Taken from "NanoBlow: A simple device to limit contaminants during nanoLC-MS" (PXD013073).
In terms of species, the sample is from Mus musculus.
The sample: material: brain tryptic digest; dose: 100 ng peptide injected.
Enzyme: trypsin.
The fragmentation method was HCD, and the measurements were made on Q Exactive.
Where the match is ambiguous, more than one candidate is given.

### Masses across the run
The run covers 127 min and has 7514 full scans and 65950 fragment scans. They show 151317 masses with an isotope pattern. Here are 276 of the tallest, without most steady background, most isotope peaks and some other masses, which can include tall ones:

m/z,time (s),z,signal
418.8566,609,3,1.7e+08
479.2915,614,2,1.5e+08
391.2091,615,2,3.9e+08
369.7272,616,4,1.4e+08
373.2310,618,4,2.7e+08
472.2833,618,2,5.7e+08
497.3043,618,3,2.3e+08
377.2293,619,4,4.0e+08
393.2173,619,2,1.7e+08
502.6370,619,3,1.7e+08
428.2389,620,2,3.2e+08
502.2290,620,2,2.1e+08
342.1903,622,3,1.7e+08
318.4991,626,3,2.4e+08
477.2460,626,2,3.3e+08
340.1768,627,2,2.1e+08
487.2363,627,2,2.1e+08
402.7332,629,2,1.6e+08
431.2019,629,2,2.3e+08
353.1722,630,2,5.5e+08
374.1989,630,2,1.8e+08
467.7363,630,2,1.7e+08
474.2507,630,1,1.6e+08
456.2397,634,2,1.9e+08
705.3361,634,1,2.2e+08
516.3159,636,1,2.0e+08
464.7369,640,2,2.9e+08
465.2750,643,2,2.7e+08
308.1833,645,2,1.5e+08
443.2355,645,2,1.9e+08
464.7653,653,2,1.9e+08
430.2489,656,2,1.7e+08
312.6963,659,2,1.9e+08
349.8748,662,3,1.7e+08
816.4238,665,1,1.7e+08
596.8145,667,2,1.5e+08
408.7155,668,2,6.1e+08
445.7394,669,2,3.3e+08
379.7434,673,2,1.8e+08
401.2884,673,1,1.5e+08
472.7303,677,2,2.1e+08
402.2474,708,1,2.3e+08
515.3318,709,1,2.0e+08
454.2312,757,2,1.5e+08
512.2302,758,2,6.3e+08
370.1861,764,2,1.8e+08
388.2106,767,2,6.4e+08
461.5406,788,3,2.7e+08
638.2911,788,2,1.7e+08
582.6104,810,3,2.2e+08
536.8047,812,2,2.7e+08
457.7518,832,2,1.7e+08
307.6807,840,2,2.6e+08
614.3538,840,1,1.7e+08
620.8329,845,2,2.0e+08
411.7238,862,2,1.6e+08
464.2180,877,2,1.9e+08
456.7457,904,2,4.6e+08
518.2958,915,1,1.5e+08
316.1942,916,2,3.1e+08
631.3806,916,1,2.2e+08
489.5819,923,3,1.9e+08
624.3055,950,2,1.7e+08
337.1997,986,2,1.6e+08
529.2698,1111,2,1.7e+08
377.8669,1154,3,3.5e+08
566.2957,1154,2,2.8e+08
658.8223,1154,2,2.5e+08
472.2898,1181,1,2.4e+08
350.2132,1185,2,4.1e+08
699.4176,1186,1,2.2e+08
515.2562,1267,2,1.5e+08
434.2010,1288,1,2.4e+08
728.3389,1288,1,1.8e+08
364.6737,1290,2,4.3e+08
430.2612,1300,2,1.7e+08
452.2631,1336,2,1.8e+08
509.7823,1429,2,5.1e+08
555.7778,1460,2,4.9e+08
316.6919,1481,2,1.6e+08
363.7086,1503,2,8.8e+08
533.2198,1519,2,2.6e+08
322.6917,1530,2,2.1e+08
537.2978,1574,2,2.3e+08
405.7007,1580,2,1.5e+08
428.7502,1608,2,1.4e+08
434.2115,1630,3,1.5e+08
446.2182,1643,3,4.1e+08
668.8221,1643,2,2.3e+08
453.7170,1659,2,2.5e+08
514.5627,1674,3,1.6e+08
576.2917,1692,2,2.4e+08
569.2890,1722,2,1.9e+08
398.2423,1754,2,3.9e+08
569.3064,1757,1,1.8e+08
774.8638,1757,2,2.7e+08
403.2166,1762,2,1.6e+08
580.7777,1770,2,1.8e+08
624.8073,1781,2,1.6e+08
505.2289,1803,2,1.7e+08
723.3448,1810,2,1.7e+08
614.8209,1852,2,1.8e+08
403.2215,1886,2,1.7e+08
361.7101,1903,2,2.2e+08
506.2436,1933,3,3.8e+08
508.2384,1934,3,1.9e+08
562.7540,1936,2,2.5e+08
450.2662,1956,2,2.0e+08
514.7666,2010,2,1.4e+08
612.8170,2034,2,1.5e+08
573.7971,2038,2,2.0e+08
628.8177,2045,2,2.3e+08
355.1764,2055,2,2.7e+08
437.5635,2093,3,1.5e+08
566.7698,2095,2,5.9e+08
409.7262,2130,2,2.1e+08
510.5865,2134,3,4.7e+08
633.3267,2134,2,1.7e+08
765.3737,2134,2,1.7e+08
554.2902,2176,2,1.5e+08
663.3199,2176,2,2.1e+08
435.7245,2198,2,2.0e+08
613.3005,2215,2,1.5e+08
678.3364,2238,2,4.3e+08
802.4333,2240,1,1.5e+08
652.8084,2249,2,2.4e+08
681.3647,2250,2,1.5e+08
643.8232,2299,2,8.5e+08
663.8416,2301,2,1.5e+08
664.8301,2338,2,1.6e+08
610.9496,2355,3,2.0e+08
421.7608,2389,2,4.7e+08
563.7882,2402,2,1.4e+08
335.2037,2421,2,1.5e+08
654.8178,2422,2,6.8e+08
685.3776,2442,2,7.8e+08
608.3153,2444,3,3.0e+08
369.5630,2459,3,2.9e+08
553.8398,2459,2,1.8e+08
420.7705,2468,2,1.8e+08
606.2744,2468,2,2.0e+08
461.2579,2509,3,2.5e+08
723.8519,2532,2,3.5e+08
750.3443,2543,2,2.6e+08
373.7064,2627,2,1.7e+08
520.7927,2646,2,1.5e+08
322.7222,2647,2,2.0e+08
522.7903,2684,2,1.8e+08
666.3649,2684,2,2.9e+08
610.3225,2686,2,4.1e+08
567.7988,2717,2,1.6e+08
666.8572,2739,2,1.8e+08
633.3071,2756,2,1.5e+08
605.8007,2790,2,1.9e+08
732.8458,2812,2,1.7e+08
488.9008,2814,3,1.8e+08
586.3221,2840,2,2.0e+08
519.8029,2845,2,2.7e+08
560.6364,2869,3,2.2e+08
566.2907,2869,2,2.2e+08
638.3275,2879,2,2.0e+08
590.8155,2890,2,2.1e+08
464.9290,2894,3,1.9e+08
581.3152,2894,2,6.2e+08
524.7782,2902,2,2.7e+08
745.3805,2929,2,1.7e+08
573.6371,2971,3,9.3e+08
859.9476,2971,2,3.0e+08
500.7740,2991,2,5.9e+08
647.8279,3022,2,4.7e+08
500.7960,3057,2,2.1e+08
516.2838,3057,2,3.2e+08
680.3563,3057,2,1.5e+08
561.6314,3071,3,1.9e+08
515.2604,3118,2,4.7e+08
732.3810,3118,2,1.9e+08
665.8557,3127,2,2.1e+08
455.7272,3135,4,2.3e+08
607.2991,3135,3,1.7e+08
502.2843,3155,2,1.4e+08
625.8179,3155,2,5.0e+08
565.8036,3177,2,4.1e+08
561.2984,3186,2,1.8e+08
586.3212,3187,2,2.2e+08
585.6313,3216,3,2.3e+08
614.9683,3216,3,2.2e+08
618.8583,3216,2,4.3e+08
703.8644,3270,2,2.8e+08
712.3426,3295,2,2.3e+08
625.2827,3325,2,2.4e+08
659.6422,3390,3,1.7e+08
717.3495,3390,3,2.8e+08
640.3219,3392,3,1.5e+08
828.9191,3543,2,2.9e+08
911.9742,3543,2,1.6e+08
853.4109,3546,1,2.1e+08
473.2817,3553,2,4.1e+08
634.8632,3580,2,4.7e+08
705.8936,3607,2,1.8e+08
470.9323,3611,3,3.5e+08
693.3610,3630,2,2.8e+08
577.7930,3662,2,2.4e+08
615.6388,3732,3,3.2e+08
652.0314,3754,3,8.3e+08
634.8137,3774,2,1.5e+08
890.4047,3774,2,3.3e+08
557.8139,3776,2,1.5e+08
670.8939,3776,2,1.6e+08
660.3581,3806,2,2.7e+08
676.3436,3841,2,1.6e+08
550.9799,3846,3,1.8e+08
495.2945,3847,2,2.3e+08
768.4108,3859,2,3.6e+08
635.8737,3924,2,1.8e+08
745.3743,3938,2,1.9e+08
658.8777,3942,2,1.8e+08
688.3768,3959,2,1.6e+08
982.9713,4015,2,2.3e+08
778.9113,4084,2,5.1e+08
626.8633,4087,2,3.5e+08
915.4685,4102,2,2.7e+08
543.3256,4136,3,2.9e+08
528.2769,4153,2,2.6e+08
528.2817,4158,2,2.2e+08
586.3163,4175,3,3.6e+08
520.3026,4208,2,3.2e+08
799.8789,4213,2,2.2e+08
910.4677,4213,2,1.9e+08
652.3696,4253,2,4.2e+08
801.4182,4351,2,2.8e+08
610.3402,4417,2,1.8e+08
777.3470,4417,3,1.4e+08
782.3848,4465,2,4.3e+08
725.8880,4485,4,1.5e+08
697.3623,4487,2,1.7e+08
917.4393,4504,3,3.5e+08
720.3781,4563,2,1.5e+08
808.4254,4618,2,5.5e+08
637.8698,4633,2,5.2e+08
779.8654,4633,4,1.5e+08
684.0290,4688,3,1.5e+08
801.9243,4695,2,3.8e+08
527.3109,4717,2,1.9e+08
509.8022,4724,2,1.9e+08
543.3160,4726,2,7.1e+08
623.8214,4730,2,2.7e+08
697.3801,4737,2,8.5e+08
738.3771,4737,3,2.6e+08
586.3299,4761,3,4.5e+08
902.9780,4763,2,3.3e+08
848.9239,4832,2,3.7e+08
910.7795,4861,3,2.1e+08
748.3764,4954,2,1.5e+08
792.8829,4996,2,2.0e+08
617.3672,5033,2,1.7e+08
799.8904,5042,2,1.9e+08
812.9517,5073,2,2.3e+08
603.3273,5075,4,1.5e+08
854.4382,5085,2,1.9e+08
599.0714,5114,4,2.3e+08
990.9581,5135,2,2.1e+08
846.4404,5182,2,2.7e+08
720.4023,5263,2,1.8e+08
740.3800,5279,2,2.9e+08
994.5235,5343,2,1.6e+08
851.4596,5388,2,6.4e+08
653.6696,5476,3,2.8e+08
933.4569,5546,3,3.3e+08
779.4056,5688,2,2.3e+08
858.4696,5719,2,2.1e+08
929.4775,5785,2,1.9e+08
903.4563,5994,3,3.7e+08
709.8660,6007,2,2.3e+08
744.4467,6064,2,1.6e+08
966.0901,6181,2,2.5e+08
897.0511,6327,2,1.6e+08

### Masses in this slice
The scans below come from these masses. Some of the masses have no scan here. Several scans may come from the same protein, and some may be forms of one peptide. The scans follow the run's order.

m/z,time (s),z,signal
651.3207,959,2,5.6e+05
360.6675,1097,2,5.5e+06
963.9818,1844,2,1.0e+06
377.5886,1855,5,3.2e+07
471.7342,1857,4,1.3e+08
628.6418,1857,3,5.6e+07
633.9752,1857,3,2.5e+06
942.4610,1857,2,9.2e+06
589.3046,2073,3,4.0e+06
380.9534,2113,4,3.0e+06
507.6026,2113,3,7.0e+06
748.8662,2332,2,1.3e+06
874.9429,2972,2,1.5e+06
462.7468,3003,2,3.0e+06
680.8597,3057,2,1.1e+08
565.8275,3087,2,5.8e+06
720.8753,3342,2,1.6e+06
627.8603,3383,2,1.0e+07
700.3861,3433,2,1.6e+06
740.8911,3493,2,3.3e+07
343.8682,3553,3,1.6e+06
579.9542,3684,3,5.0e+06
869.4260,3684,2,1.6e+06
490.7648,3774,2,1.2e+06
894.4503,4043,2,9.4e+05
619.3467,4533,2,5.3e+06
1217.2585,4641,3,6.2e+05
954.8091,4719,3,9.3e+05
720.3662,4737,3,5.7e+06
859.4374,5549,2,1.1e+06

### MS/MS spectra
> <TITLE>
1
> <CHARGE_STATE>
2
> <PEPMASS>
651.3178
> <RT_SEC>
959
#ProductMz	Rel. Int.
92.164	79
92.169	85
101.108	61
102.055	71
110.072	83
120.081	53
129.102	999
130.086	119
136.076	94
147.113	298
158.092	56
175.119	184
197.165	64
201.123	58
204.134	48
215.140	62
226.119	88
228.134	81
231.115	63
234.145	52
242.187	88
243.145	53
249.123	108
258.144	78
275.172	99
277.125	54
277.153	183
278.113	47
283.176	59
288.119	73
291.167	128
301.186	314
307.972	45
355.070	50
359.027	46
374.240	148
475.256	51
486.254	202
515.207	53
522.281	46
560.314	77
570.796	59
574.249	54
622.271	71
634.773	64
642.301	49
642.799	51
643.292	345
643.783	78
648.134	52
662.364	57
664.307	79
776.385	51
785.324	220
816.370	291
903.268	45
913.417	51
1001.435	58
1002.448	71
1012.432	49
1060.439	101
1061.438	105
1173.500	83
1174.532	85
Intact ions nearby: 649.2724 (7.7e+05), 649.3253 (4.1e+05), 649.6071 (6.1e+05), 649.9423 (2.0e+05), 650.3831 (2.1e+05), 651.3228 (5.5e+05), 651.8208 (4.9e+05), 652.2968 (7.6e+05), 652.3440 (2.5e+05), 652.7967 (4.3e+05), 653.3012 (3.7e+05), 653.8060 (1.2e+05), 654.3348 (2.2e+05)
Peak identities:
  147.113 y1 +K
  204.134 y2 +G
  301.186 y3 +P
  816.370 y8
  1060.439 y10 +ED
  242.187 b2 +KL
  486.254 b4 +ED
  1001.435 b9
  129.102 y1-H2O
  130.086 y1-NH3
  283.176 y3-H2O
  101.108 a1
  642.301 parent-H2O++
  642.799 parent-NH3++
  102.055 E immonium
  1061.438 y10 13C
Top hit: KLEDPDESSPGK
Certainty: 99%
Source protein: Raftlin-2 (Rftn2, Q8CHX7)

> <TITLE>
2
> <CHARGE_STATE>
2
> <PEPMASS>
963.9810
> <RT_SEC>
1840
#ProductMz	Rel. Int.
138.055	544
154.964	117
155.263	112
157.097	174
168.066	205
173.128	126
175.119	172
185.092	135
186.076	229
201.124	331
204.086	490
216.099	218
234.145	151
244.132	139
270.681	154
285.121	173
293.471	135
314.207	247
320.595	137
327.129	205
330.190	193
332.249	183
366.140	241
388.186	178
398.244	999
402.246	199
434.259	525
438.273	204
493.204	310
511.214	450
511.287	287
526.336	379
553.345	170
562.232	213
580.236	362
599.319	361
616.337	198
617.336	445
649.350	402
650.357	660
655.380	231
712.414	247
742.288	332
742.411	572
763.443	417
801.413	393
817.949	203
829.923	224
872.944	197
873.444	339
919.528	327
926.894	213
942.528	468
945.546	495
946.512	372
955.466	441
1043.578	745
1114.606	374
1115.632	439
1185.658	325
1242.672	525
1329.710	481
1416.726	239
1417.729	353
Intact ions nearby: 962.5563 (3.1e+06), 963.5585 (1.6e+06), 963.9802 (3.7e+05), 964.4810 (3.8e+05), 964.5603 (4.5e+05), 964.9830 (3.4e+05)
Peak identities:
  398.244 y4
  526.336 y5 +K
  655.380 y6 +E
  742.411 y7 +S
  942.528 y9 +TV
  1043.578 y10 +T
  1114.606 y11 +A
  1185.658 y12 +A
  1242.672 y13 +G
  1329.710 y14 +S
  1416.726 y15 +S
  872.944 y19++
  327.129 b4
  511.214 b6 +PS
  742.288 b9 +SSG
  493.204 b6-H2O
  580.236 b7-H2O
  955.466 parent-NH3++
  216.099 int ASG
  244.132 int AAT
  873.444 y19++ 13C
  1417.729 y15 13C
Top hit: (-17.03)-QASGPSSSGAATTVSEKPGPK
Certainty: 99%
Source protein: CAP-Gly domain-containing linker protein 2 (Clip2, Q9Z0H8)

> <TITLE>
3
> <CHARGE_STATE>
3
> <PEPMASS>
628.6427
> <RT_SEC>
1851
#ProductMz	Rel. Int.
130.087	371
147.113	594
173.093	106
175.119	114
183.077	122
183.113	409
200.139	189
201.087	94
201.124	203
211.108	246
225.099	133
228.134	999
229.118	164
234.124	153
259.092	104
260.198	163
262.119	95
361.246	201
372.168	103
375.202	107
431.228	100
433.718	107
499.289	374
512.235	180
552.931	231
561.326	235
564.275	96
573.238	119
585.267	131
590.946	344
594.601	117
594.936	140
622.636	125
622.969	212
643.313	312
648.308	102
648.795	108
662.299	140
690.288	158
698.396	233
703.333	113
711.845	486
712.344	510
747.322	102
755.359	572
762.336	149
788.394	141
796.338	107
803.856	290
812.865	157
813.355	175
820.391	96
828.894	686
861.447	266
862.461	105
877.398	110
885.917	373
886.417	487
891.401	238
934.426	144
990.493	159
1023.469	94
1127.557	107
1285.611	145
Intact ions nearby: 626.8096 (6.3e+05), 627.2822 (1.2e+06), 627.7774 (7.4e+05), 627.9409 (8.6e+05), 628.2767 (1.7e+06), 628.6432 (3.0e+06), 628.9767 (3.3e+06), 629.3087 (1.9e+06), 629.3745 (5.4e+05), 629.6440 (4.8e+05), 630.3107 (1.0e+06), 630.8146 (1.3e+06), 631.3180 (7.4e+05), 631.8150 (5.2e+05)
Peak identities:
  147.113 y1 +K
  260.198 y2 +I
  361.246 y3 +T
  561.326 y5 +AE
  861.447 y7 +YH
  431.228 y7++
  990.493 y8 +E
  1127.557 y9 +H
  564.275 y9++
  1285.611 y11 +GT
  643.313 y11++
  711.845 y12++ +H
  755.359 y13++ +S
  828.894 y14++ +F
  552.931 y14+++
  885.917 y15++ +N
  590.946 y15+++
  228.134 b2 +LN
  375.202 b3 +F
  1023.469 b9
  512.235 b9++
  662.299 b11++ +YH
  762.336 b13++ +AE
  812.865 b14++ +T
  130.087 y1-NH3
  703.333 y12-NH3++
  820.391 y14-NH3++
  211.108 b2-NH3
  877.398 b8-NH3
  803.856 b14-H2O++
  200.139 a2
  622.636 parent-H2O+++
  622.969 parent-NH3+++
  173.093 int AE-CO
  183.077 int AE-H2O
  201.087 int AE
  225.099 int SH
  234.124 int NF-CO
  262.119 int NF
  372.168 int FSH
  712.344 y12++ 13C
  886.417 y15++ 13C
Top hit: LNFSHGTHEYHAETIK
Certainty: 99%
Source protein: Pyruvate kinase PKM (Pkm, P52480)

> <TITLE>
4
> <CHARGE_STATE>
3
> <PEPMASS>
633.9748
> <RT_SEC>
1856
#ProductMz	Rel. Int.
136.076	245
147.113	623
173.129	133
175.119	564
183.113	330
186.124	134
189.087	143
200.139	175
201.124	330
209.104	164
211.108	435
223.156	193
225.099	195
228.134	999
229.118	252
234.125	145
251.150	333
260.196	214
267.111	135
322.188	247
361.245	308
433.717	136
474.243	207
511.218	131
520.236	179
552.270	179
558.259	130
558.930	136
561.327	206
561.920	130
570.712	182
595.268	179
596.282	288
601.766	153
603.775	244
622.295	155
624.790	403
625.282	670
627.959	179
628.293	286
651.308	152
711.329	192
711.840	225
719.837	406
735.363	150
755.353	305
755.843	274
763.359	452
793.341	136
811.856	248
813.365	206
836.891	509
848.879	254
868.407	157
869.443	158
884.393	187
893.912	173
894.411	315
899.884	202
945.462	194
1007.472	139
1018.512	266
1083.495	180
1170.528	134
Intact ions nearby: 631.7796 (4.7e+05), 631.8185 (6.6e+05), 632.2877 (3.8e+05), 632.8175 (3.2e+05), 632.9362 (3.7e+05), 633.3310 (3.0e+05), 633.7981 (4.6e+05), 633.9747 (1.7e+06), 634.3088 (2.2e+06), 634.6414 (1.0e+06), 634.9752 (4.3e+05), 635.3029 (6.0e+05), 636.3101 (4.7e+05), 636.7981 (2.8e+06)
Peak identities: none made
Top hit: none found

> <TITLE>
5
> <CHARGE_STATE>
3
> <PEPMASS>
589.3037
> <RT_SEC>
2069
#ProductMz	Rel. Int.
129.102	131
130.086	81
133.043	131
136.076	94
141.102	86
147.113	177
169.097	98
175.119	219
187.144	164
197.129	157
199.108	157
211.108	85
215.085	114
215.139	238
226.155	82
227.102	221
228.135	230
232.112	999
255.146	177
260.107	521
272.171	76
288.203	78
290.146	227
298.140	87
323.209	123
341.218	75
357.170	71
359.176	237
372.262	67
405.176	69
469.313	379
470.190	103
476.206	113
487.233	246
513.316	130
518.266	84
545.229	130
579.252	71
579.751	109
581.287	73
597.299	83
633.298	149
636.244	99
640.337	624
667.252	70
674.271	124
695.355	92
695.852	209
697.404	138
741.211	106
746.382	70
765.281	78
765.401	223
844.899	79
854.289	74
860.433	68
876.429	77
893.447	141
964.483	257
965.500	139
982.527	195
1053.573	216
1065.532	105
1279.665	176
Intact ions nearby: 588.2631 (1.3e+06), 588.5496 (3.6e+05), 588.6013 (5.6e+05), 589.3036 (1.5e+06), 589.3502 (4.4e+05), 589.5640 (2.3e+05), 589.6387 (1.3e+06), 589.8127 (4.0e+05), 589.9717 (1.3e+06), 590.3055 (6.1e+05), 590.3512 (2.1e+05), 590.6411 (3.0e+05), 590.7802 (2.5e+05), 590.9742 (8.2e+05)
Peak identities:
  147.113 y1 +K
  372.262 y3 +PK
  469.313 y4 +P
  697.404 y6 +NN
  982.527 y9 +GDL
  1053.573 y10 +A
  1279.665 y12 +PE
  640.337 y12++
  260.107 b2 +C(+57.02)V
  359.176 b3 +V
  487.233 b4 +Q
  129.102 y1-H2O
  130.086 y1-NH3
  965.500 y9-NH3
  695.355 y13-H2O++
  695.852 y13-NH3++
  133.043 a1
  232.112 a2
  199.108 int PE-CO
  226.155 int PK
  227.102 int PE
  228.135 int VQ
  298.140 int PEA
  323.209 int PPK
  470.190 int PEAGD
Top hit: C(+57.02)VVQPEAGDLNNPPKK
Certainty: 99%
Source protein: Inositol 1,4,5-trisphosphate-gated calcium channel ITPR1 (Itpr1, P11881)

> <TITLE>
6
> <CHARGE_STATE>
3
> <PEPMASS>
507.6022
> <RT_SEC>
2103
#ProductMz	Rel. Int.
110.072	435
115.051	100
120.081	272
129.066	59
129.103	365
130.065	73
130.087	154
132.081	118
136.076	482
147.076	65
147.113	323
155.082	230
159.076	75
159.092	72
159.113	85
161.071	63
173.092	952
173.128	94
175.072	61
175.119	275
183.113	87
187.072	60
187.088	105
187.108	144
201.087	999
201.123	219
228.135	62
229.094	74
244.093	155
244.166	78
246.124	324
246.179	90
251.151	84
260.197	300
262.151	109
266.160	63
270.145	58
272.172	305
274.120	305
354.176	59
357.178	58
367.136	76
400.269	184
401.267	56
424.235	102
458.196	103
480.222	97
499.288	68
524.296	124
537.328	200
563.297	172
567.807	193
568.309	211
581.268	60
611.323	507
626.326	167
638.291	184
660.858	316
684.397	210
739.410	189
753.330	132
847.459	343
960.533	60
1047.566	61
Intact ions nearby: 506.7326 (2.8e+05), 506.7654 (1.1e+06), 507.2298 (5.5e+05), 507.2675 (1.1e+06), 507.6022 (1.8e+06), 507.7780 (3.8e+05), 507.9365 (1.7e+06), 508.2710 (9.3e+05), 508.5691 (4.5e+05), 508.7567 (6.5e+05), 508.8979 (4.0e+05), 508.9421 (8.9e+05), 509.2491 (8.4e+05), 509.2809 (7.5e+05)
Peak identities:
  175.119 y1 +R
  272.172 y2 +P
  400.269 y3 +K
  537.328 y4 +H
  684.397 y5 +F
  847.459 y6 +Y
  424.235 y6++
  960.533 y7 +I
  1047.566 y8 +S
  524.296 y8++
  567.807 y9++ +S
  611.323 y10++ +S
  660.858 y11++ +V
  201.087 b2 +AE
  173.092 a2
  147.076 int SS-CO
  159.113 int VS-CO
  173.128 int SI-CO
  175.072 int SS
  183.113 int SI-H2O
  187.108 int VS
  201.123 int SI
  266.160 int HK
  110.072 H immonium
  120.081 F immonium
  136.076 Y immonium
  568.309 y9++ 13C
Top hit: AEVSSSIYFHKPR
Certainty: 99%
Source protein: G-protein coupled receptor 37-like 1 (Gpr37l1, Q99JG2)

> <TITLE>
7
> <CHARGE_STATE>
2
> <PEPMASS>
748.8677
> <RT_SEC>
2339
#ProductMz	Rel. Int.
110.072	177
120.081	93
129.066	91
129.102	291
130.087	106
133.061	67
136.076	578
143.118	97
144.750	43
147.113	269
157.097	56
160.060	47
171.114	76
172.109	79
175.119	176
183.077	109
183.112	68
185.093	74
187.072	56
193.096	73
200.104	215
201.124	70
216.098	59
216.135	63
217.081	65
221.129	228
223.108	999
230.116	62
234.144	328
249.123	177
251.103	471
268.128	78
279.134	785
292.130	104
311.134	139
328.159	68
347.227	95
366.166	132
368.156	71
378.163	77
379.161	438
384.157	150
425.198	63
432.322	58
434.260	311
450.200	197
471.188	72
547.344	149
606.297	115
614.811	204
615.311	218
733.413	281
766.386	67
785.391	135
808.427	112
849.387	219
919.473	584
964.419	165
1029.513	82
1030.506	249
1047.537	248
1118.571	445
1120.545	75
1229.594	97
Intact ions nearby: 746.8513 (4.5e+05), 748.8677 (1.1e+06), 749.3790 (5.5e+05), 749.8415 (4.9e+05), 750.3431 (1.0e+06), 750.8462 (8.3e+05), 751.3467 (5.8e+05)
Peak identities:
  147.113 y1 +K
  234.144 y2 +S
  347.227 y3 +L
  434.260 y4 +S
  547.344 y5 +I
  733.413 y7 +GE
  919.473 y9 +GE
  1047.537 y10 +Q
  1118.571 y11 +A
  251.103 b2 +SY
  379.161 b3 +Q
  450.200 b4 +A
  129.102 y1-H2O
  130.087 y1-NH3
  216.135 y2-H2O
  1029.513 y10-H2O
  1030.506 y10-NH3
  1229.594 y12-NH3
  614.811 y12-H2O++
  615.311 y12-NH3++
  223.108 a2
  172.109 int QA-CO
  183.112 int IS-H2O
  187.072 int GE
  200.104 int QA
  201.124 int IS
  292.130 int YQ
  328.159 int QAQ
  136.076 Y immonium
Top hit: SYQAQGEGEISLSK
Certainty: 99%
Source protein: SH3 and multiple ankyrin repeat domains protein 1 (Shank1, D3YZU1)

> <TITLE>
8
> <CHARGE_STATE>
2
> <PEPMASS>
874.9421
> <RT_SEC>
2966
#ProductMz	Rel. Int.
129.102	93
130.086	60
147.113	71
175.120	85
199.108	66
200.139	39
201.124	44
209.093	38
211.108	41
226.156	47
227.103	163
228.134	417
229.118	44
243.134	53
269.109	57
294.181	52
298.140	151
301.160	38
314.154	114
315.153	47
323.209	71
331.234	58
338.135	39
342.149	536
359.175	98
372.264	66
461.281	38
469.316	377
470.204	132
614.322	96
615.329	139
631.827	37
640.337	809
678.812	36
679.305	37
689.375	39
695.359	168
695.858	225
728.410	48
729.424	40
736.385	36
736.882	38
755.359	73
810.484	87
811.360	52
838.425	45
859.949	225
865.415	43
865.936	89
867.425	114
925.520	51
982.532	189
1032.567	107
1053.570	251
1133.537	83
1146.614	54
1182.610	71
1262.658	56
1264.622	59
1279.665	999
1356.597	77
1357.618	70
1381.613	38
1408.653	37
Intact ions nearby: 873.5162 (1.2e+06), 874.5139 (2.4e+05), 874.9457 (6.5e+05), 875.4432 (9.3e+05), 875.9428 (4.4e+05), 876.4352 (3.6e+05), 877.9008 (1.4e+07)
Against scan 5, the neutral mass is about 17.02 Da lighter. Shared peaks include scan 5's y1, y3, y4, y9, y10, y12 and y12++. Shifted by that mass: scan 5's b3 to 342.149, b4 to 470.204.
Peak identities:
  147.113 y1 +K
  372.264 y3 +PK
  469.316 y4 +P
  810.484 y7 +LNN
  925.520 y8 +D
  982.532 y9 +G
  1053.570 y10 +A
  1182.610 y11 +E
  1279.665 y12 +P
  640.337 y12++
  342.149 b3 +C(+39.99)VV
  470.204 b4 +Q
  129.102 y1-H2O
  130.086 y1-NH3
  631.827 y12-NH3++
  695.359 y13-H2O++
  695.858 y13-NH3++
  314.154 a3
  865.936 parent-H2O++
  199.108 int PE-CO
  200.139 int VQ-CO
  201.124 int DL-CO
  209.093 int PE-H2O
  226.156 int PK
  227.103 int PE
  228.134 int VQ
  229.118 int DL
  298.140 int PEA
  323.209 int PPK
Top hit: C(+39.99)VVQPEAGDLNNPPKK
Certainty: 70%
Source protein: Inositol 1,4,5-trisphosphate-gated calcium channel ITPR1 (Itpr1, P11881), if the peptide is right

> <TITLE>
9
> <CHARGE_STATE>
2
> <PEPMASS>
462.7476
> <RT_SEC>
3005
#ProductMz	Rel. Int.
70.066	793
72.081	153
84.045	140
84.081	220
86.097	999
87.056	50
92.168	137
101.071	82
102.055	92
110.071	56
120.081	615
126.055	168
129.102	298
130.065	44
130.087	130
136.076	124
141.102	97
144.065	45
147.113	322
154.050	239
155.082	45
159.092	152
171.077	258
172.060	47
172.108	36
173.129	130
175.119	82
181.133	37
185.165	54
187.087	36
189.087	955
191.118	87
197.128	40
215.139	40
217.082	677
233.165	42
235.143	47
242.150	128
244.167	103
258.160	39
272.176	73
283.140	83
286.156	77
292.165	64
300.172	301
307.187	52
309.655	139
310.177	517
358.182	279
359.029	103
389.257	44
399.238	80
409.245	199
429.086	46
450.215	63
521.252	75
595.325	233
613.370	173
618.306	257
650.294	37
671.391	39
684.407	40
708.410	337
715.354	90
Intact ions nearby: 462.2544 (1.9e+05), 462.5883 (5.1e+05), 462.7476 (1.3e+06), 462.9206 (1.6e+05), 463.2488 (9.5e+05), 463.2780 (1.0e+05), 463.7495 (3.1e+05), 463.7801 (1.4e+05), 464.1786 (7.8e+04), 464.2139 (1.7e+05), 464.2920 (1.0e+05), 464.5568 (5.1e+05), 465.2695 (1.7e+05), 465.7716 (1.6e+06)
Peak identities:
  147.113 y1 +K
  310.177 y2 +Y
  409.245 y3 +V
  595.325 y4 +W
  708.410 y5 +L
  217.082 b2 +SE
  129.102 y1-H2O
  130.087 y1-NH3
  292.165 y2-H2O
  189.087 a2
  258.160 int WV-CO
  272.176 int LW-CO
  286.156 int WV
  300.172 int LW
  399.238 int LWV
  72.081 V immonium
  84.045 E-H2O immonium
  84.081 K-NH3 immonium
  86.097 L/I immonium
  102.055 E immonium
  136.076 Y immonium
  159.092 W immonium
Top hit: SELWVYK
Certainty: 99%
Source protein: Inositol 1,4,5-trisphosphate-gated calcium channel ITPR1 (Itpr1, P11881)
Likely interfering peptide: FKLPGQPPASMGR [z=3] - y1 175.119, b3 389.257, y4 450.215, y5 521.252, y6 618.306, b6 671.391, y7 715.354

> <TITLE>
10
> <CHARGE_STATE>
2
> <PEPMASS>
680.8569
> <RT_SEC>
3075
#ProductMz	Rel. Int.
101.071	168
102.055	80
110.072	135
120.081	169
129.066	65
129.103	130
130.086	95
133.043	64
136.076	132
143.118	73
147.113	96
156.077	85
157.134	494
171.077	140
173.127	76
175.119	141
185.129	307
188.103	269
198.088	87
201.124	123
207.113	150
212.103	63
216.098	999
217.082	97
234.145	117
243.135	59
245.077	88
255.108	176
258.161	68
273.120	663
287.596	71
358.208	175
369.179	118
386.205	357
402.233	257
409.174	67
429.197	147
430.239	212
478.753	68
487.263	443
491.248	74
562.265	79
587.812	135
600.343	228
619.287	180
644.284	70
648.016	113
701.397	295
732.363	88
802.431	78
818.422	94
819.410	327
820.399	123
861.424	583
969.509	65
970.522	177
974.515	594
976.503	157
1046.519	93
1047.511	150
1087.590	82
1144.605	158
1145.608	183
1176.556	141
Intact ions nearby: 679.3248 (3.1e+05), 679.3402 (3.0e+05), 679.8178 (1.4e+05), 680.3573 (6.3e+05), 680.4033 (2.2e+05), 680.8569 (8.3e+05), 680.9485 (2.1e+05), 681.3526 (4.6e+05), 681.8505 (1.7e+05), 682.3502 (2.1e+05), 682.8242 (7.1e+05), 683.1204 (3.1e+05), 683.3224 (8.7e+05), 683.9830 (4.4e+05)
Peak identities:
  147.113 y1 +K
  234.145 y2 +S
  402.233 y4 +PA
  562.265 y5 +C(+57.02)
  619.287 y6 +G
  819.410 y8 +SL
  1047.511 y10 +DI
  1176.556 y11 +E
  185.129 b2 +AI
  429.197 b4 +ED
  129.103 y1-H2O
  130.086 y1-NH3
  157.134 a2
  102.055 E immonium
  133.043 C(cam) immonium
Top hit: AIEDISLGC(+57.02)PASK
Certainty: 90%
Source protein: Sprouty-related, EVH1 domain-containing protein 1 (Spred1, Q924S8)
Likely interfering peptide: NTGIIC(+57.02)TIGPASR [z=2] - y1 175.119, b2 216.098, b3 273.120, b4 386.205, y4 430.239, y5 487.263, y6 600.343, y7 701.397, y8 861.424, y9 974.515, y10 1087.590

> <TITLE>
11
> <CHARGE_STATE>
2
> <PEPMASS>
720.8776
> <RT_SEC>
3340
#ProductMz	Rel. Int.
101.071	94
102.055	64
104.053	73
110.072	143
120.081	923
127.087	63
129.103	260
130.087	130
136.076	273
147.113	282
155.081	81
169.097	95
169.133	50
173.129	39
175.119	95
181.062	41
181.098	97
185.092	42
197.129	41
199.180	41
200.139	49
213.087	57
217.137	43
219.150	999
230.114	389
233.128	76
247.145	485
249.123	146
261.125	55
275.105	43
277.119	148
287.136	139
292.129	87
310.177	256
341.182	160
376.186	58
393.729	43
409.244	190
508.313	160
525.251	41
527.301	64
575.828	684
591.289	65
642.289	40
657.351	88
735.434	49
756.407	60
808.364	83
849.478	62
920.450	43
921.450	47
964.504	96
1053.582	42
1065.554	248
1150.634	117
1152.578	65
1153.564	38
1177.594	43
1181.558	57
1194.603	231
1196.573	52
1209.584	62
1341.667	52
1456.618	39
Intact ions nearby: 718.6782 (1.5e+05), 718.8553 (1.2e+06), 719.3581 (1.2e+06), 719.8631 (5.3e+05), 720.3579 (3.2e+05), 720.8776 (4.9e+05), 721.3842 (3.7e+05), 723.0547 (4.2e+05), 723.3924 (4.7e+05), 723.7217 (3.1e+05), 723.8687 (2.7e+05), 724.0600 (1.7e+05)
Peak identities:
  147.113 y1 +K
  310.177 y2 +Y
  409.244 y3 +V
  508.313 y4 +V
  735.434 y6 +NI
  849.478 y7 +N
  964.504 y8 +D
  1065.554 y9 +T
  1194.603 y10 +E
  1341.667 y11 +F
  247.145 b2 +VF
  376.186 b3 +E
  129.103 y1-H2O
  130.087 y1-NH3
  219.150 a2
  249.123 int FE-CO
  277.119 int FE
  102.055 E immonium
  120.081 F immonium
  136.076 Y immonium
Top hit: VFETDNNIVVYK
Certainty: 99%
Source protein: 6-pyruvoyl tetrahydrobiopterin synthase (Pts, Q9R1Z7)

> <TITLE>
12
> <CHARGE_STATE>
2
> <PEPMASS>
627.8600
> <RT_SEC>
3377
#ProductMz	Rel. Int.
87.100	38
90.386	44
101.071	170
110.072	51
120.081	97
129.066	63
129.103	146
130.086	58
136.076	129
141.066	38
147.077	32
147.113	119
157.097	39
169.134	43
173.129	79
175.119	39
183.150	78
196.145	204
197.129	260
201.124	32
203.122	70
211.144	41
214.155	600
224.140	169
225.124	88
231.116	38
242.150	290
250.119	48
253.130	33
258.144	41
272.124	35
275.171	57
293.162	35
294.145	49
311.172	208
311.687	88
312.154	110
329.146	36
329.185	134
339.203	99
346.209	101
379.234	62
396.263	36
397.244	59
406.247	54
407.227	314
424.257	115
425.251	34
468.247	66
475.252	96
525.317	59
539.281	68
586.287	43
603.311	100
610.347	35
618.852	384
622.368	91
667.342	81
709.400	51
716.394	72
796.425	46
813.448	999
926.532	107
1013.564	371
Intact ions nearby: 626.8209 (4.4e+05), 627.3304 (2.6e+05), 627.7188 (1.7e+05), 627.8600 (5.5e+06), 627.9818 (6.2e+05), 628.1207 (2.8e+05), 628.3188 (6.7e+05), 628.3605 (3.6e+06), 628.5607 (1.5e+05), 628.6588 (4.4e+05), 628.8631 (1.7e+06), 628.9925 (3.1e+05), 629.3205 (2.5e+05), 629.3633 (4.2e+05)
Peak identities:
  147.113 y1 +K
  275.171 y2 +Q
  346.209 y3 +A
  475.252 y4 +E
  603.311 y5 +Q
  716.394 y6 +L
  813.448 y7 +P
  407.227 y7++
  926.532 y8 +L
  1013.564 y9 +S
  242.150 b2 +QL
  329.185 b3 +S
  129.103 y1-H2O
  130.086 y1-NH3
  258.144 y2-NH3
  586.287 y5-NH3
  796.425 y7-NH3
  224.140 b2-H2O
  225.124 b2-NH3
  311.172 b3-H2O
  312.154 b3-NH3
  424.257 b4-H2O
  101.071 a1
  214.155 a2
  618.852 parent-H2O++
  173.129 int LS-CO
  183.150 int LP-CO
  201.124 int LS
  211.144 int LP
  329.146 int QEA
  339.203 int PLQ
  468.247 int PLQE
  539.281 int PLQEA
  667.342 int PLQEAQ
Top hit: QLSLPLQEAQK
Certainty: 99%
Source protein: AP-2 complex subunit alpha-1 (Ap2a1, P17426)

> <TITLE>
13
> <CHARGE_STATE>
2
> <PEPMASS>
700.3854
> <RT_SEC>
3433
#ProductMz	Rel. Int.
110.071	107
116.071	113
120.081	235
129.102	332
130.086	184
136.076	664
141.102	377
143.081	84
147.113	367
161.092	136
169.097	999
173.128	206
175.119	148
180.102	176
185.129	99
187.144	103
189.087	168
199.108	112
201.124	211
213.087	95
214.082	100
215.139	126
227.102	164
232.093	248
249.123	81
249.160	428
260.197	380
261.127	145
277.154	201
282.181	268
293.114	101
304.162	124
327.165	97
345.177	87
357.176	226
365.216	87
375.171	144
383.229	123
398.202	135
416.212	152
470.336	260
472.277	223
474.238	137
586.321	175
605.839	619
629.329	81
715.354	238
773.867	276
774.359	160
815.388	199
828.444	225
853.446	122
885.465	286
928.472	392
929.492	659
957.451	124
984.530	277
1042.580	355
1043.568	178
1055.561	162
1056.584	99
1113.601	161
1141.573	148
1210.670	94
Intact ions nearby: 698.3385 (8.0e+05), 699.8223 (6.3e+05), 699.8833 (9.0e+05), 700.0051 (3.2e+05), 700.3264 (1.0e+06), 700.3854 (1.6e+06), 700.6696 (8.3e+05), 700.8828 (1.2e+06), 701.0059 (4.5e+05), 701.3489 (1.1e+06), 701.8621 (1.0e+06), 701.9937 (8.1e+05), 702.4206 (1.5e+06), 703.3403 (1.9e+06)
Peak identities:
  147.113 y1 +K
  260.197 y2 +L
  470.336 y4 +PI
  885.465 y8
  984.530 y9 +V
  1055.561 y10 +A
  232.093 b3 +SGS
  345.177 b4 +L
  416.212 b5 +A
  815.388 b9
  129.102 y1-H2O
  130.086 y1-NH3
  214.082 b3-H2O
  327.165 b4-H2O
  398.202 b5-H2O
Top hit: SGSLAVDNADPILK
Certainty: 90%
Source protein: Glycogen debranching enzyme (Agl, F8VPN4)
Likely interfering peptide: STPAITLENPDIK [z=2] - b2 189.087, b4 357.176, y4 472.277, y5 586.321, y7 828.444, y8 929.492, y9 1042.580, y11 1210.670

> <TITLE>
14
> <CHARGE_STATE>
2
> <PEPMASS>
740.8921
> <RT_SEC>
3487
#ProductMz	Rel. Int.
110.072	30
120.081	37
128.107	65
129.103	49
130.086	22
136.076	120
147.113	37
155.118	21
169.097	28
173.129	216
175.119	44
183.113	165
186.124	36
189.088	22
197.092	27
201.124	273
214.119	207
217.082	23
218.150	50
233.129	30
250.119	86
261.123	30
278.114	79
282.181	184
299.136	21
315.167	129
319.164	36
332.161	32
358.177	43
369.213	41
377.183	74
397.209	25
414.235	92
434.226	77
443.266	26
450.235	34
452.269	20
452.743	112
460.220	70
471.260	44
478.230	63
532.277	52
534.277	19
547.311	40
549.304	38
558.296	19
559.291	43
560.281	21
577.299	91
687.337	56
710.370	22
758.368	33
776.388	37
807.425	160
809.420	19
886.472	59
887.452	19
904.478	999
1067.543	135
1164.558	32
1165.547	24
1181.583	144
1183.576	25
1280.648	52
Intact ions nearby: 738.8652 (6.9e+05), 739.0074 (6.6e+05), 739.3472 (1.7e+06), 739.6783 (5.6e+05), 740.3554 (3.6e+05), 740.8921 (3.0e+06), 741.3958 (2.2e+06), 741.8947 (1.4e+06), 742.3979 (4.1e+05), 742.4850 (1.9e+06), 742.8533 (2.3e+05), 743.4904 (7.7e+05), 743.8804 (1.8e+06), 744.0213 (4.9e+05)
Peak identities:
  147.113 y1 +K
  218.150 y2 +A
  434.226 y4 +SE
  547.311 y5 +I
  710.370 y6 +Y
  807.425 y7 +P
  904.478 y8 +P
  452.743 y8++
  1067.543 y9 +Y
  534.277 y9++
  1181.583 y10 +N
  1280.648 y11 +V
  201.124 b2 +VT
  414.235 b4 +VN
  577.299 b5 +Y
  129.103 y1-H2O
  130.086 y1-NH3
  886.472 y8-H2O
  887.452 y8-NH3
  1164.558 y10-NH3
  183.113 b2-H2O
  282.181 b3-H2O
  397.209 b4-NH3
  559.291 b5-H2O
  173.129 a2
  549.304 a5
  186.124 int VN-CO
  189.088 int SE-CO
  214.119 int VN
  217.082 int SE
  233.129 int YP-CO
  250.119 int NY-CO
  261.123 int YP
  278.114 int NY
  315.167 int TVN
  358.177 int YPP
  377.183 int VNY
  471.260 int PPYI
  478.230 int TVNY
  558.296 int PPYIS
  687.337 int PPYISE
  136.076 Y immonium
Top hit: VTVNYPPYISEAK
Certainty: 99%
Source protein: Neurotrimin (Ntm, Q99PJ0)

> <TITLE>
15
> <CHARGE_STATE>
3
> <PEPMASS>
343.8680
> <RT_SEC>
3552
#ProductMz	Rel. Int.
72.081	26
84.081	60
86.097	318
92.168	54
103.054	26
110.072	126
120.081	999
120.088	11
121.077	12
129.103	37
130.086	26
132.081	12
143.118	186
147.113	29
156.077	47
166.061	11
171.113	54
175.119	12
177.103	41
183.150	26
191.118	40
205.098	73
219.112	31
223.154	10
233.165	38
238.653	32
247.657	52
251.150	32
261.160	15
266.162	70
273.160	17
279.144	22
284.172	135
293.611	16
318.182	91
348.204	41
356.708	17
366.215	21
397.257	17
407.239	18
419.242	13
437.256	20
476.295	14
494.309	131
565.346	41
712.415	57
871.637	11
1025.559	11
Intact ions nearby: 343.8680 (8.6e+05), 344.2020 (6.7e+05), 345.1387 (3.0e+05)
Peak identities:
  147.113 y1 +K
  284.172 y2 +H
  397.257 y3 +I
  494.309 y4 +P
  247.657 y4++
  565.346 y5 +A
  712.415 y6 +F
  356.708 y6++
  205.098 b2 +FG
  318.182 b3 +L
  129.103 y1-H2O
  130.086 y1-NH3
  266.162 y2-H2O
  476.295 y4-H2O
  177.103 a2
  143.118 int GL-CO
  171.113 int GL
  191.118 int FA-CO
  219.112 int FA
  223.154 int IH-CO
  233.165 int LF-CO
  251.150 int IH
  261.160 int LF
  348.204 int PIH
  419.242 int APIH
  84.081 K-NH3 immonium
  86.097 L/I immonium
  110.072 H immonium
  120.081 F immonium
Top hit: FGLFAPIHK
Certainty: 99%
Source protein: CAP-Gly domain-containing linker protein 2 (Clip2, Q9Z0H8)

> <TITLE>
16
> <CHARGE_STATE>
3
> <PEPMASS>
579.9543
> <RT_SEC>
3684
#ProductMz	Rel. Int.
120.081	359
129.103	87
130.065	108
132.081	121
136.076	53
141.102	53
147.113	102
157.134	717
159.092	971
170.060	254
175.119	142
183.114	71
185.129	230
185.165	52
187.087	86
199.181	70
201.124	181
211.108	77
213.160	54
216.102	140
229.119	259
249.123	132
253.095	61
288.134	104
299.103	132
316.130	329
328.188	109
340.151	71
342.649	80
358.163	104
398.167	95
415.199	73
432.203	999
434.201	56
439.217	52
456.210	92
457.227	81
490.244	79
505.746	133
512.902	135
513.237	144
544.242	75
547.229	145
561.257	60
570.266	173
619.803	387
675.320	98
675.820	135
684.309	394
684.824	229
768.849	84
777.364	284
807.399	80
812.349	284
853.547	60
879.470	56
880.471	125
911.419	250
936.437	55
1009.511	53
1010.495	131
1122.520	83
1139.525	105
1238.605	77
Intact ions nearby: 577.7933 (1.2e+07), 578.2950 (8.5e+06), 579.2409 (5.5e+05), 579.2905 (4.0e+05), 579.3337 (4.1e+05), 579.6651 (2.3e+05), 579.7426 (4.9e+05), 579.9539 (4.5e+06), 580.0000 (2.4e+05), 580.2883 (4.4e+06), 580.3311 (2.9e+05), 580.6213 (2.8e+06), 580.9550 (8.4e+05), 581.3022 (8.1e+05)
Peak identities:
  175.119 y1 +R
  432.203 y3 +PC(+57.02)
  547.229 y4 +D
  342.649 y5++ +H
  812.349 y6 +Q
  911.419 y7 +V
  456.210 y7++
  1010.495 y8 +V
  505.746 y8++
  1139.525 y9 +E
  570.266 y9++
  1238.605 y10 +V
  619.803 y10++
  777.364 y12++ +WE
  185.129 b2 +AL
  398.167 y6-NH3++
  561.257 y9-H2O++
  675.320 y11-H2O++
  768.849 y12-NH3++
  157.134 a2
  201.124 int EV-CO
  211.108 int EV-H2O
  229.119 int EV
  253.095 int HD
  288.134 int WE-CO
  316.130 int WE
  328.188 int VEV
  340.151 int EVE-H2O
  358.163 int EVE
  415.199 int WEV
  457.227 int EVEV
  544.242 int WEVE
  159.092 W immonium
  675.820 y11-H2O++ 13C
Top hit: ALWEVEVVQHDPC(+57.02)R
Certainty: 99%
Source protein: Inositol 1,4,5-trisphosphate-gated calcium channel ITPR1 (Itpr1, P11881)

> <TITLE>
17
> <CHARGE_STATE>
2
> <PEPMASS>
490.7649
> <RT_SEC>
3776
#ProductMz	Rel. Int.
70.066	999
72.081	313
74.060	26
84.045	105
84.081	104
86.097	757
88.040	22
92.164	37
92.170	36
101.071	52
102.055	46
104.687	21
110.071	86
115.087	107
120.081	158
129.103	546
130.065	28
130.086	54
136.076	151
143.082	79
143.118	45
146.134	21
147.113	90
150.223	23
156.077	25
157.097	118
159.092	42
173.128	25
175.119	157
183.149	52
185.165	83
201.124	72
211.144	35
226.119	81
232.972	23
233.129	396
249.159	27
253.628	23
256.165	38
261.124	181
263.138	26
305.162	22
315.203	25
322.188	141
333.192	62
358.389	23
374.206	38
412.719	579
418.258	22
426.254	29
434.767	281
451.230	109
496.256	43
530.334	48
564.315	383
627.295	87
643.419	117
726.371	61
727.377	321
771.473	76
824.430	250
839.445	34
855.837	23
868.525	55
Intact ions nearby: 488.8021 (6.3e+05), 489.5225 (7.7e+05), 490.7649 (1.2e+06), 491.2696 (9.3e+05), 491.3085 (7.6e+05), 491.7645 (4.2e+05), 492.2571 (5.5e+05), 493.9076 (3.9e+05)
Peak identities:
  175.119 y1 +R
  322.188 y2 +F
  451.230 y3 +E
  564.315 y4 +L
  727.377 y5 +Y
  824.430 y6 +P
  412.719 y6++
  157.097 b2 +GV
  305.162 y2-NH3
  129.103 a2
  233.129 int PY-CO
  261.124 int PY
  374.206 int PYL
  70.066 P immonium
  72.081 V immonium
  84.045 E-H2O immonium
  86.097 L/I immonium
  102.055 E immonium
  120.081 F immonium
  136.076 Y immonium
Top hit: GVPYLEFR
Certainty: 99%
Source protein: SH3 and multiple ankyrin repeat domains protein 1 (Shank1, D3YZU1)

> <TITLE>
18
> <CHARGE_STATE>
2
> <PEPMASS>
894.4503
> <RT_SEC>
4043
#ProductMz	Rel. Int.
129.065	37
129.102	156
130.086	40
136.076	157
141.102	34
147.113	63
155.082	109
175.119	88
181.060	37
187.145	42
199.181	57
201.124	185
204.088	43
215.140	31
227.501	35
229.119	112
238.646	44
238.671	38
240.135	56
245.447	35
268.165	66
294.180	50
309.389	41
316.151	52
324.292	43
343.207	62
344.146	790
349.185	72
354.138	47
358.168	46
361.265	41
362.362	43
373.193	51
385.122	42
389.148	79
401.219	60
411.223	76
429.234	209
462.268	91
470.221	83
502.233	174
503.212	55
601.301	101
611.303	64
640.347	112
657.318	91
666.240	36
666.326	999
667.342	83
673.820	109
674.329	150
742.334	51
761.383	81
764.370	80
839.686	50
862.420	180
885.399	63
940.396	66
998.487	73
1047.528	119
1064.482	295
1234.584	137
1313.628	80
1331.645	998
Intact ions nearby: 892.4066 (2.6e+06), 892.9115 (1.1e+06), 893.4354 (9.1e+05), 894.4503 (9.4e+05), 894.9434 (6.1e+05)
Peak identities:
  175.119 y1 +R
  349.185 y3 +SS
  462.268 y4 +L
  761.383 y7 +SPD
  862.420 y8 +T
  1064.482 y10 +SD
  1234.584 y12 +GL
  1331.645 y13 +P
  666.326 y13++
  229.119 b2 +ID
  344.146 b3 +D
  611.303 b6 +IPG
  657.318 y6-NH3
  1313.628 y13-H2O
  201.124 a2
  316.151 a3
  155.082 int PG
  268.165 int IPG
  470.221 int PGLSD
Top hit: IDDIPGLSDTSPDLSSR
Certainty: 90%
Source protein: Solute carrier family 12 member 6 (Slc12a6, Q924N4)

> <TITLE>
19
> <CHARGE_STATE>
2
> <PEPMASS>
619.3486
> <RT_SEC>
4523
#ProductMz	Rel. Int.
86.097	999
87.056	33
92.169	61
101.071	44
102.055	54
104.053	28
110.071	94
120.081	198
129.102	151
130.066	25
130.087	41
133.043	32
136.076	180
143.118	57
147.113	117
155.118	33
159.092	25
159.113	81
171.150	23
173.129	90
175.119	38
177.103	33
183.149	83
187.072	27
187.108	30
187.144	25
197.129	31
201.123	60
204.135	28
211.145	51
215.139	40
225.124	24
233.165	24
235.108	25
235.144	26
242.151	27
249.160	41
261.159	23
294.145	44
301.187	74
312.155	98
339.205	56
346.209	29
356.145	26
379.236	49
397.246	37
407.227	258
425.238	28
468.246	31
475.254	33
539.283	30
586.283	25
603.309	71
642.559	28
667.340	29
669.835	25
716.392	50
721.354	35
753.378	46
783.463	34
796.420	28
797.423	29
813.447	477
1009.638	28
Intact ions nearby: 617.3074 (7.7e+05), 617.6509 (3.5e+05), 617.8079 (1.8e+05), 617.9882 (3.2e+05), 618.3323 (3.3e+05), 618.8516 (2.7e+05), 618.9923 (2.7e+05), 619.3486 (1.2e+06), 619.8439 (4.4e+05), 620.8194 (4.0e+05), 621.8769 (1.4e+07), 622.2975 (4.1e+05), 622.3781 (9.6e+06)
Against scan 12, this peptide measures about 17.02 Da lighter. Shared peaks include that scan's y1, y3, y4, y5, y6, y7 and y7++. Moved by the same mass: scan 12's b2 to 225.124, b3 to 312.155.
Peak identities:
  147.113 y1 +K
  346.209 y3 +AQ
  475.254 y4 +E
  603.309 y5 +Q
  716.392 y6 +L
  813.447 y7 +P
  407.227 y7++
  225.124 b2 +(-17.03)-QL
  312.155 b3 +S
  425.238 b4 +L
  129.102 y1-H2O
  130.087 y1-NH3
  586.283 y5-NH3
  796.420 y7-NH3
  294.145 b3-H2O
  197.129 a2
  397.246 a4
  173.129 int LS-CO
  183.149 int LP-CO
  201.123 int LS
  211.145 int LP
  242.151 int LQ
  339.205 int PLQ
  468.246 int PLQE
  539.283 int PLQEA
  667.340 int PLQEAQ
  86.097 L/I immonium
  101.071 Q immonium
  102.055 E immonium
  797.423 y7-NH3 13C
Top hit: (-17.03)-QLSLPLQEAQK
Certainty: 99%
Source protein: AP-2 complex subunit alpha-1 (Ap2a1, P17426)

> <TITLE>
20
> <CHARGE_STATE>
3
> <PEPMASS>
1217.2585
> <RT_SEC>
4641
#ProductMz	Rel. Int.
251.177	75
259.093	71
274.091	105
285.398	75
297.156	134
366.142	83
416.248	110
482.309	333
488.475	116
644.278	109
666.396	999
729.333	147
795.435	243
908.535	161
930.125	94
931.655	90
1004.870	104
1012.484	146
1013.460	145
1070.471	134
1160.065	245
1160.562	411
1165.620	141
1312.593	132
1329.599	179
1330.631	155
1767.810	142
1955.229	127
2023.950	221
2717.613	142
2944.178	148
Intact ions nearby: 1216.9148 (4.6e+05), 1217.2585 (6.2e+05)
Peak identities:
  482.309 y4
  666.396 y6 +PS
  795.435 y7 +E
  908.535 y8 +L
  1165.620 y10 +QE
  2023.950 y18
  1012.484 y18++
  1160.562 y21++ +PQA
  1329.599 b12
  1070.471 b10-NH3
  1312.593 b12-NH3
  297.156 int PQA
Top hit: QISIDESENAELPQAPEAEN(+0.98)STEQELEPSPPLR isolated at M+1
Certainty: 55%
Source protein: Inositol 1,4,5-trisphosphate-gated calcium channel ITPR1 (Itpr1, P11881), if the peptide is right

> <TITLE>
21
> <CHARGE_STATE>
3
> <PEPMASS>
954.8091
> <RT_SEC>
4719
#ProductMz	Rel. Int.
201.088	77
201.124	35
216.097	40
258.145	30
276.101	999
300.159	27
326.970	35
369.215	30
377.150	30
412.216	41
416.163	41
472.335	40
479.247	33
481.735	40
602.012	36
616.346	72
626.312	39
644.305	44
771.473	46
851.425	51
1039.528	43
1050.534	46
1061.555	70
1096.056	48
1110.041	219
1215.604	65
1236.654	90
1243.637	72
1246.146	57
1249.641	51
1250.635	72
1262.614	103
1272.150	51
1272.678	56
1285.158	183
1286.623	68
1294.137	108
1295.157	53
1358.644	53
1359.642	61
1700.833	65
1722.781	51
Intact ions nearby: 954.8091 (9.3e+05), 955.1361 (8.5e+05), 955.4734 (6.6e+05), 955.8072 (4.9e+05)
Peak identities:
  276.101 y2 +PC(+57.02)
  377.150 y3 +T
  644.305 y6 +PLG
  201.088 b2 +AE
  300.159 b3 +V
  1249.641 b11
  1110.041 b19++
  1243.637 b22++ +PLG
  1294.137 b23++ +T
  416.163 y4-H2O
  1700.833 b15-H3PO4
  1285.158 b23-H2O++
  201.124 int SI
  369.215 int PLGT
  1250.635 b11 13C
Top hit: AEVSSSIYFHKPRES(+79.97)PPLLPLGTPC(+57.02)
Certainty: 75%
Source protein: G-protein coupled receptor 37-like 1 (Gpr37l1, Q99JG2), if the peptide is right

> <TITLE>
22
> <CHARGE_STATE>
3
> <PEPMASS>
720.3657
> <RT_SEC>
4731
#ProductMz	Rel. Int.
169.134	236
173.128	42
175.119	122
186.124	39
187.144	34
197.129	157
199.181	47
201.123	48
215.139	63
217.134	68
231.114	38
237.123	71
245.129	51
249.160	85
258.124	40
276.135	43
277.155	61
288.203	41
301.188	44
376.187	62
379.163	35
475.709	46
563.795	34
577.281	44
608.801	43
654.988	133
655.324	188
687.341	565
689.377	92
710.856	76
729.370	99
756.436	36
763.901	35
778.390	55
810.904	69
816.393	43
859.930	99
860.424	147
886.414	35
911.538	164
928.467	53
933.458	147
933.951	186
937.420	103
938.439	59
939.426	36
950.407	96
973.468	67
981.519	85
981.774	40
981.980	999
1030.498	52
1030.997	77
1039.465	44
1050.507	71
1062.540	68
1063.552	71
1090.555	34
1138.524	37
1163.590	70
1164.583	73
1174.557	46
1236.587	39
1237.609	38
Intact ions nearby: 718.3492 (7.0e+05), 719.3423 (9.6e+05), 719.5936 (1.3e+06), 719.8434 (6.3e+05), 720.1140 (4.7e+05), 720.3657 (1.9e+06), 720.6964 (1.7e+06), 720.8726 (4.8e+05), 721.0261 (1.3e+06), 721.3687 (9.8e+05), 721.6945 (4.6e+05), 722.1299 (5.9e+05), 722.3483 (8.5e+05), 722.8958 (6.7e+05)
Peak identities:
  175.119 y1 +R
  288.203 y2 +L
  689.377 y5 +C(+57.02)QL
  778.390 y12++
  859.930 y13++ +Y
  933.458 y14++ +F
  981.980 y15++ +P
  654.988 y15+++
  1030.498 y16++ +P
  687.341 y16+++
  197.129 b2 +VP
  973.468 y15-NH3++
  169.134 a2
  655.324 y15+++ 13C
  860.424 y13++ 13C
  1030.997 y16++ 13C
Top hit: VPPFYYRPTFSDC(+57.02)QLLR
Certainty: 99%
Source protein: ArfGAP with dual PH domains 1 (Adap1, E9PY16)

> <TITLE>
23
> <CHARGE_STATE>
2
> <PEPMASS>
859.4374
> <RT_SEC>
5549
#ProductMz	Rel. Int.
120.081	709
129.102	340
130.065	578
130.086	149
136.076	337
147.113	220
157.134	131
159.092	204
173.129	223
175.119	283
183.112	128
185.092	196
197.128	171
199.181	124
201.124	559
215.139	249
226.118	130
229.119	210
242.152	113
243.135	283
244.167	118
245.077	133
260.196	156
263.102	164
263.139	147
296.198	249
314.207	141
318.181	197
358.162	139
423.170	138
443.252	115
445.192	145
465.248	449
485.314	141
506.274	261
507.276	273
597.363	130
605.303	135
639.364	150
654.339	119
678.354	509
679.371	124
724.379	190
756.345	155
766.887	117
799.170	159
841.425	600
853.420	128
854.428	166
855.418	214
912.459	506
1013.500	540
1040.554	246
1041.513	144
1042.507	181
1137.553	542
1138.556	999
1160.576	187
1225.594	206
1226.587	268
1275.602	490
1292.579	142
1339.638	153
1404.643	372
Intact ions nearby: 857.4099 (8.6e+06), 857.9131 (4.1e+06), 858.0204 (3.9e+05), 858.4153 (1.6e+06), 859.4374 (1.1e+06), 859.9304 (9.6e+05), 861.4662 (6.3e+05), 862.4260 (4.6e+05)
Peak identities:
  147.113 y1 +K
  318.181 y3 +GN
  465.248 y4 +F
  678.354 y7 +GGV
  841.425 y8 +Y
  912.459 y9 +A
  1013.500 y10 +T
  1160.576 y11 +F
  1275.602 y12 +D
  1404.643 y13 +E
  201.124 b2 +LS
  314.207 b3 +I
  443.252 b4 +E
  129.102 y1-H2O
  130.086 y1-NH3
  183.112 b2-H2O
  296.198 b3-H2O
  173.129 a2
  215.139 int IE-CO
  243.135 int IE
  245.077 int ED
  263.102 int DF
  358.162 int IED
  445.192 int SIED
  120.081 F immonium
  136.076 Y immonium
Top hit: LSIEDFTAYGGVFGNK
Certainty: 99%
Source protein: V-type proton ATPase subunit S1 (Atp6ap1, Q9R1Q9)

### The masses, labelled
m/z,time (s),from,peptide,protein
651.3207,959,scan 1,KLEDPDESSPGK,Rftn2
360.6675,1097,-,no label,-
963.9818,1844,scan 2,(-17.03)-QASGPSSSGAATTVSEKPGPK,Clip2
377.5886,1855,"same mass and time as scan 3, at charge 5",LNFSHGTHEYHAETIK,Pkm
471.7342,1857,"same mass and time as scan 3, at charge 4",LNFSHGTHEYHAETIK,Pkm
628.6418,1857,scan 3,LNFSHGTHEYHAETIK,Pkm
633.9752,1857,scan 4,no label,-
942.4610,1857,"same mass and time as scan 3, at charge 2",LNFSHGTHEYHAETIK,Pkm
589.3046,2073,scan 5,C(+57.02)VVQPEAGDLNNPPKK,Itpr1
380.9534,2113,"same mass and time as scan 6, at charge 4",AEVSSSIYFHKPR,Gpr37l1
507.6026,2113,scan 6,AEVSSSIYFHKPR,Gpr37l1
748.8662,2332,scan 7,SYQAQGEGEISLSK,Shank1
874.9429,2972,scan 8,C(+39.99)VVQPEAGDLNNPPKK (uncertain),"Itpr1, if the peptide is right"
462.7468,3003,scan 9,SELWVYK,Itpr1
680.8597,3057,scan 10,AIEDISLGC(+57.02)PASK,Spred1
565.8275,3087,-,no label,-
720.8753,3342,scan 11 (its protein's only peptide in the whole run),VFETDNNIVVYK,Pts (rests on one peptide)
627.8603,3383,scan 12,QLSLPLQEAQK,Ap2a1
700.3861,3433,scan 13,SGSLAVDNADPILK,Agl
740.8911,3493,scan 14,VTVNYPPYISEAK,Ntm
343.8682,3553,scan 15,FGLFAPIHK,Clip2
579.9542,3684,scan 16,ALWEVEVVQHDPC(+57.02)R,Itpr1
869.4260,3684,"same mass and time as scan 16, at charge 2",ALWEVEVVQHDPC(+57.02)R,Itpr1
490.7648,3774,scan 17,GVPYLEFR,Shank1
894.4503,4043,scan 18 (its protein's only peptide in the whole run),IDDIPGLSDTSPDLSSR,Slc12a6 (rests on one peptide)
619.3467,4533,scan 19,(-17.03)-QLSLPLQEAQK,Ap2a1
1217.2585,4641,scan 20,QISIDESENAELPQAPEAEN(+0.98)STEQELEPSPPLR isolated at M+1 (uncertain),"Itpr1, if the peptide is right"
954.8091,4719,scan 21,AEVSSSIYFHKPRES(+79.97)PPLLPLGTPC(+57.02) (uncertain),"Gpr37l1, if the peptide is right"
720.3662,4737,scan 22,VPPFYYRPTFSDC(+57.02)QLLR,Adap1
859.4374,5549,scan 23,LSIEDFTAYGGVFGNK,Atp6ap1

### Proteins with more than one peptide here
- Scans 2 and 15: 2 peptides of CAP-Gly domain-containing linker protein 2 (Clip2, Q9Z0H8). These scans cover residues 48-68 and 277-285 of its 1047 residues.
- Scans 5, 9 and 16: 3 peptides of Inositol 1,4,5-trisphosphate-gated calcium channel ITPR1 (Itpr1, P11881). These scans cover residues 37-52, 280-293 and 1129-1135 of its 2749 residues. Scans 8 and 20 may belong here too.
- Scans 7 and 17: 2 peptides of SH3 and multiple ankyrin repeat domains protein 1 (Shank1, D3YZU1). These scans cover residues 148-155 and 564-577 of its 2167 residues.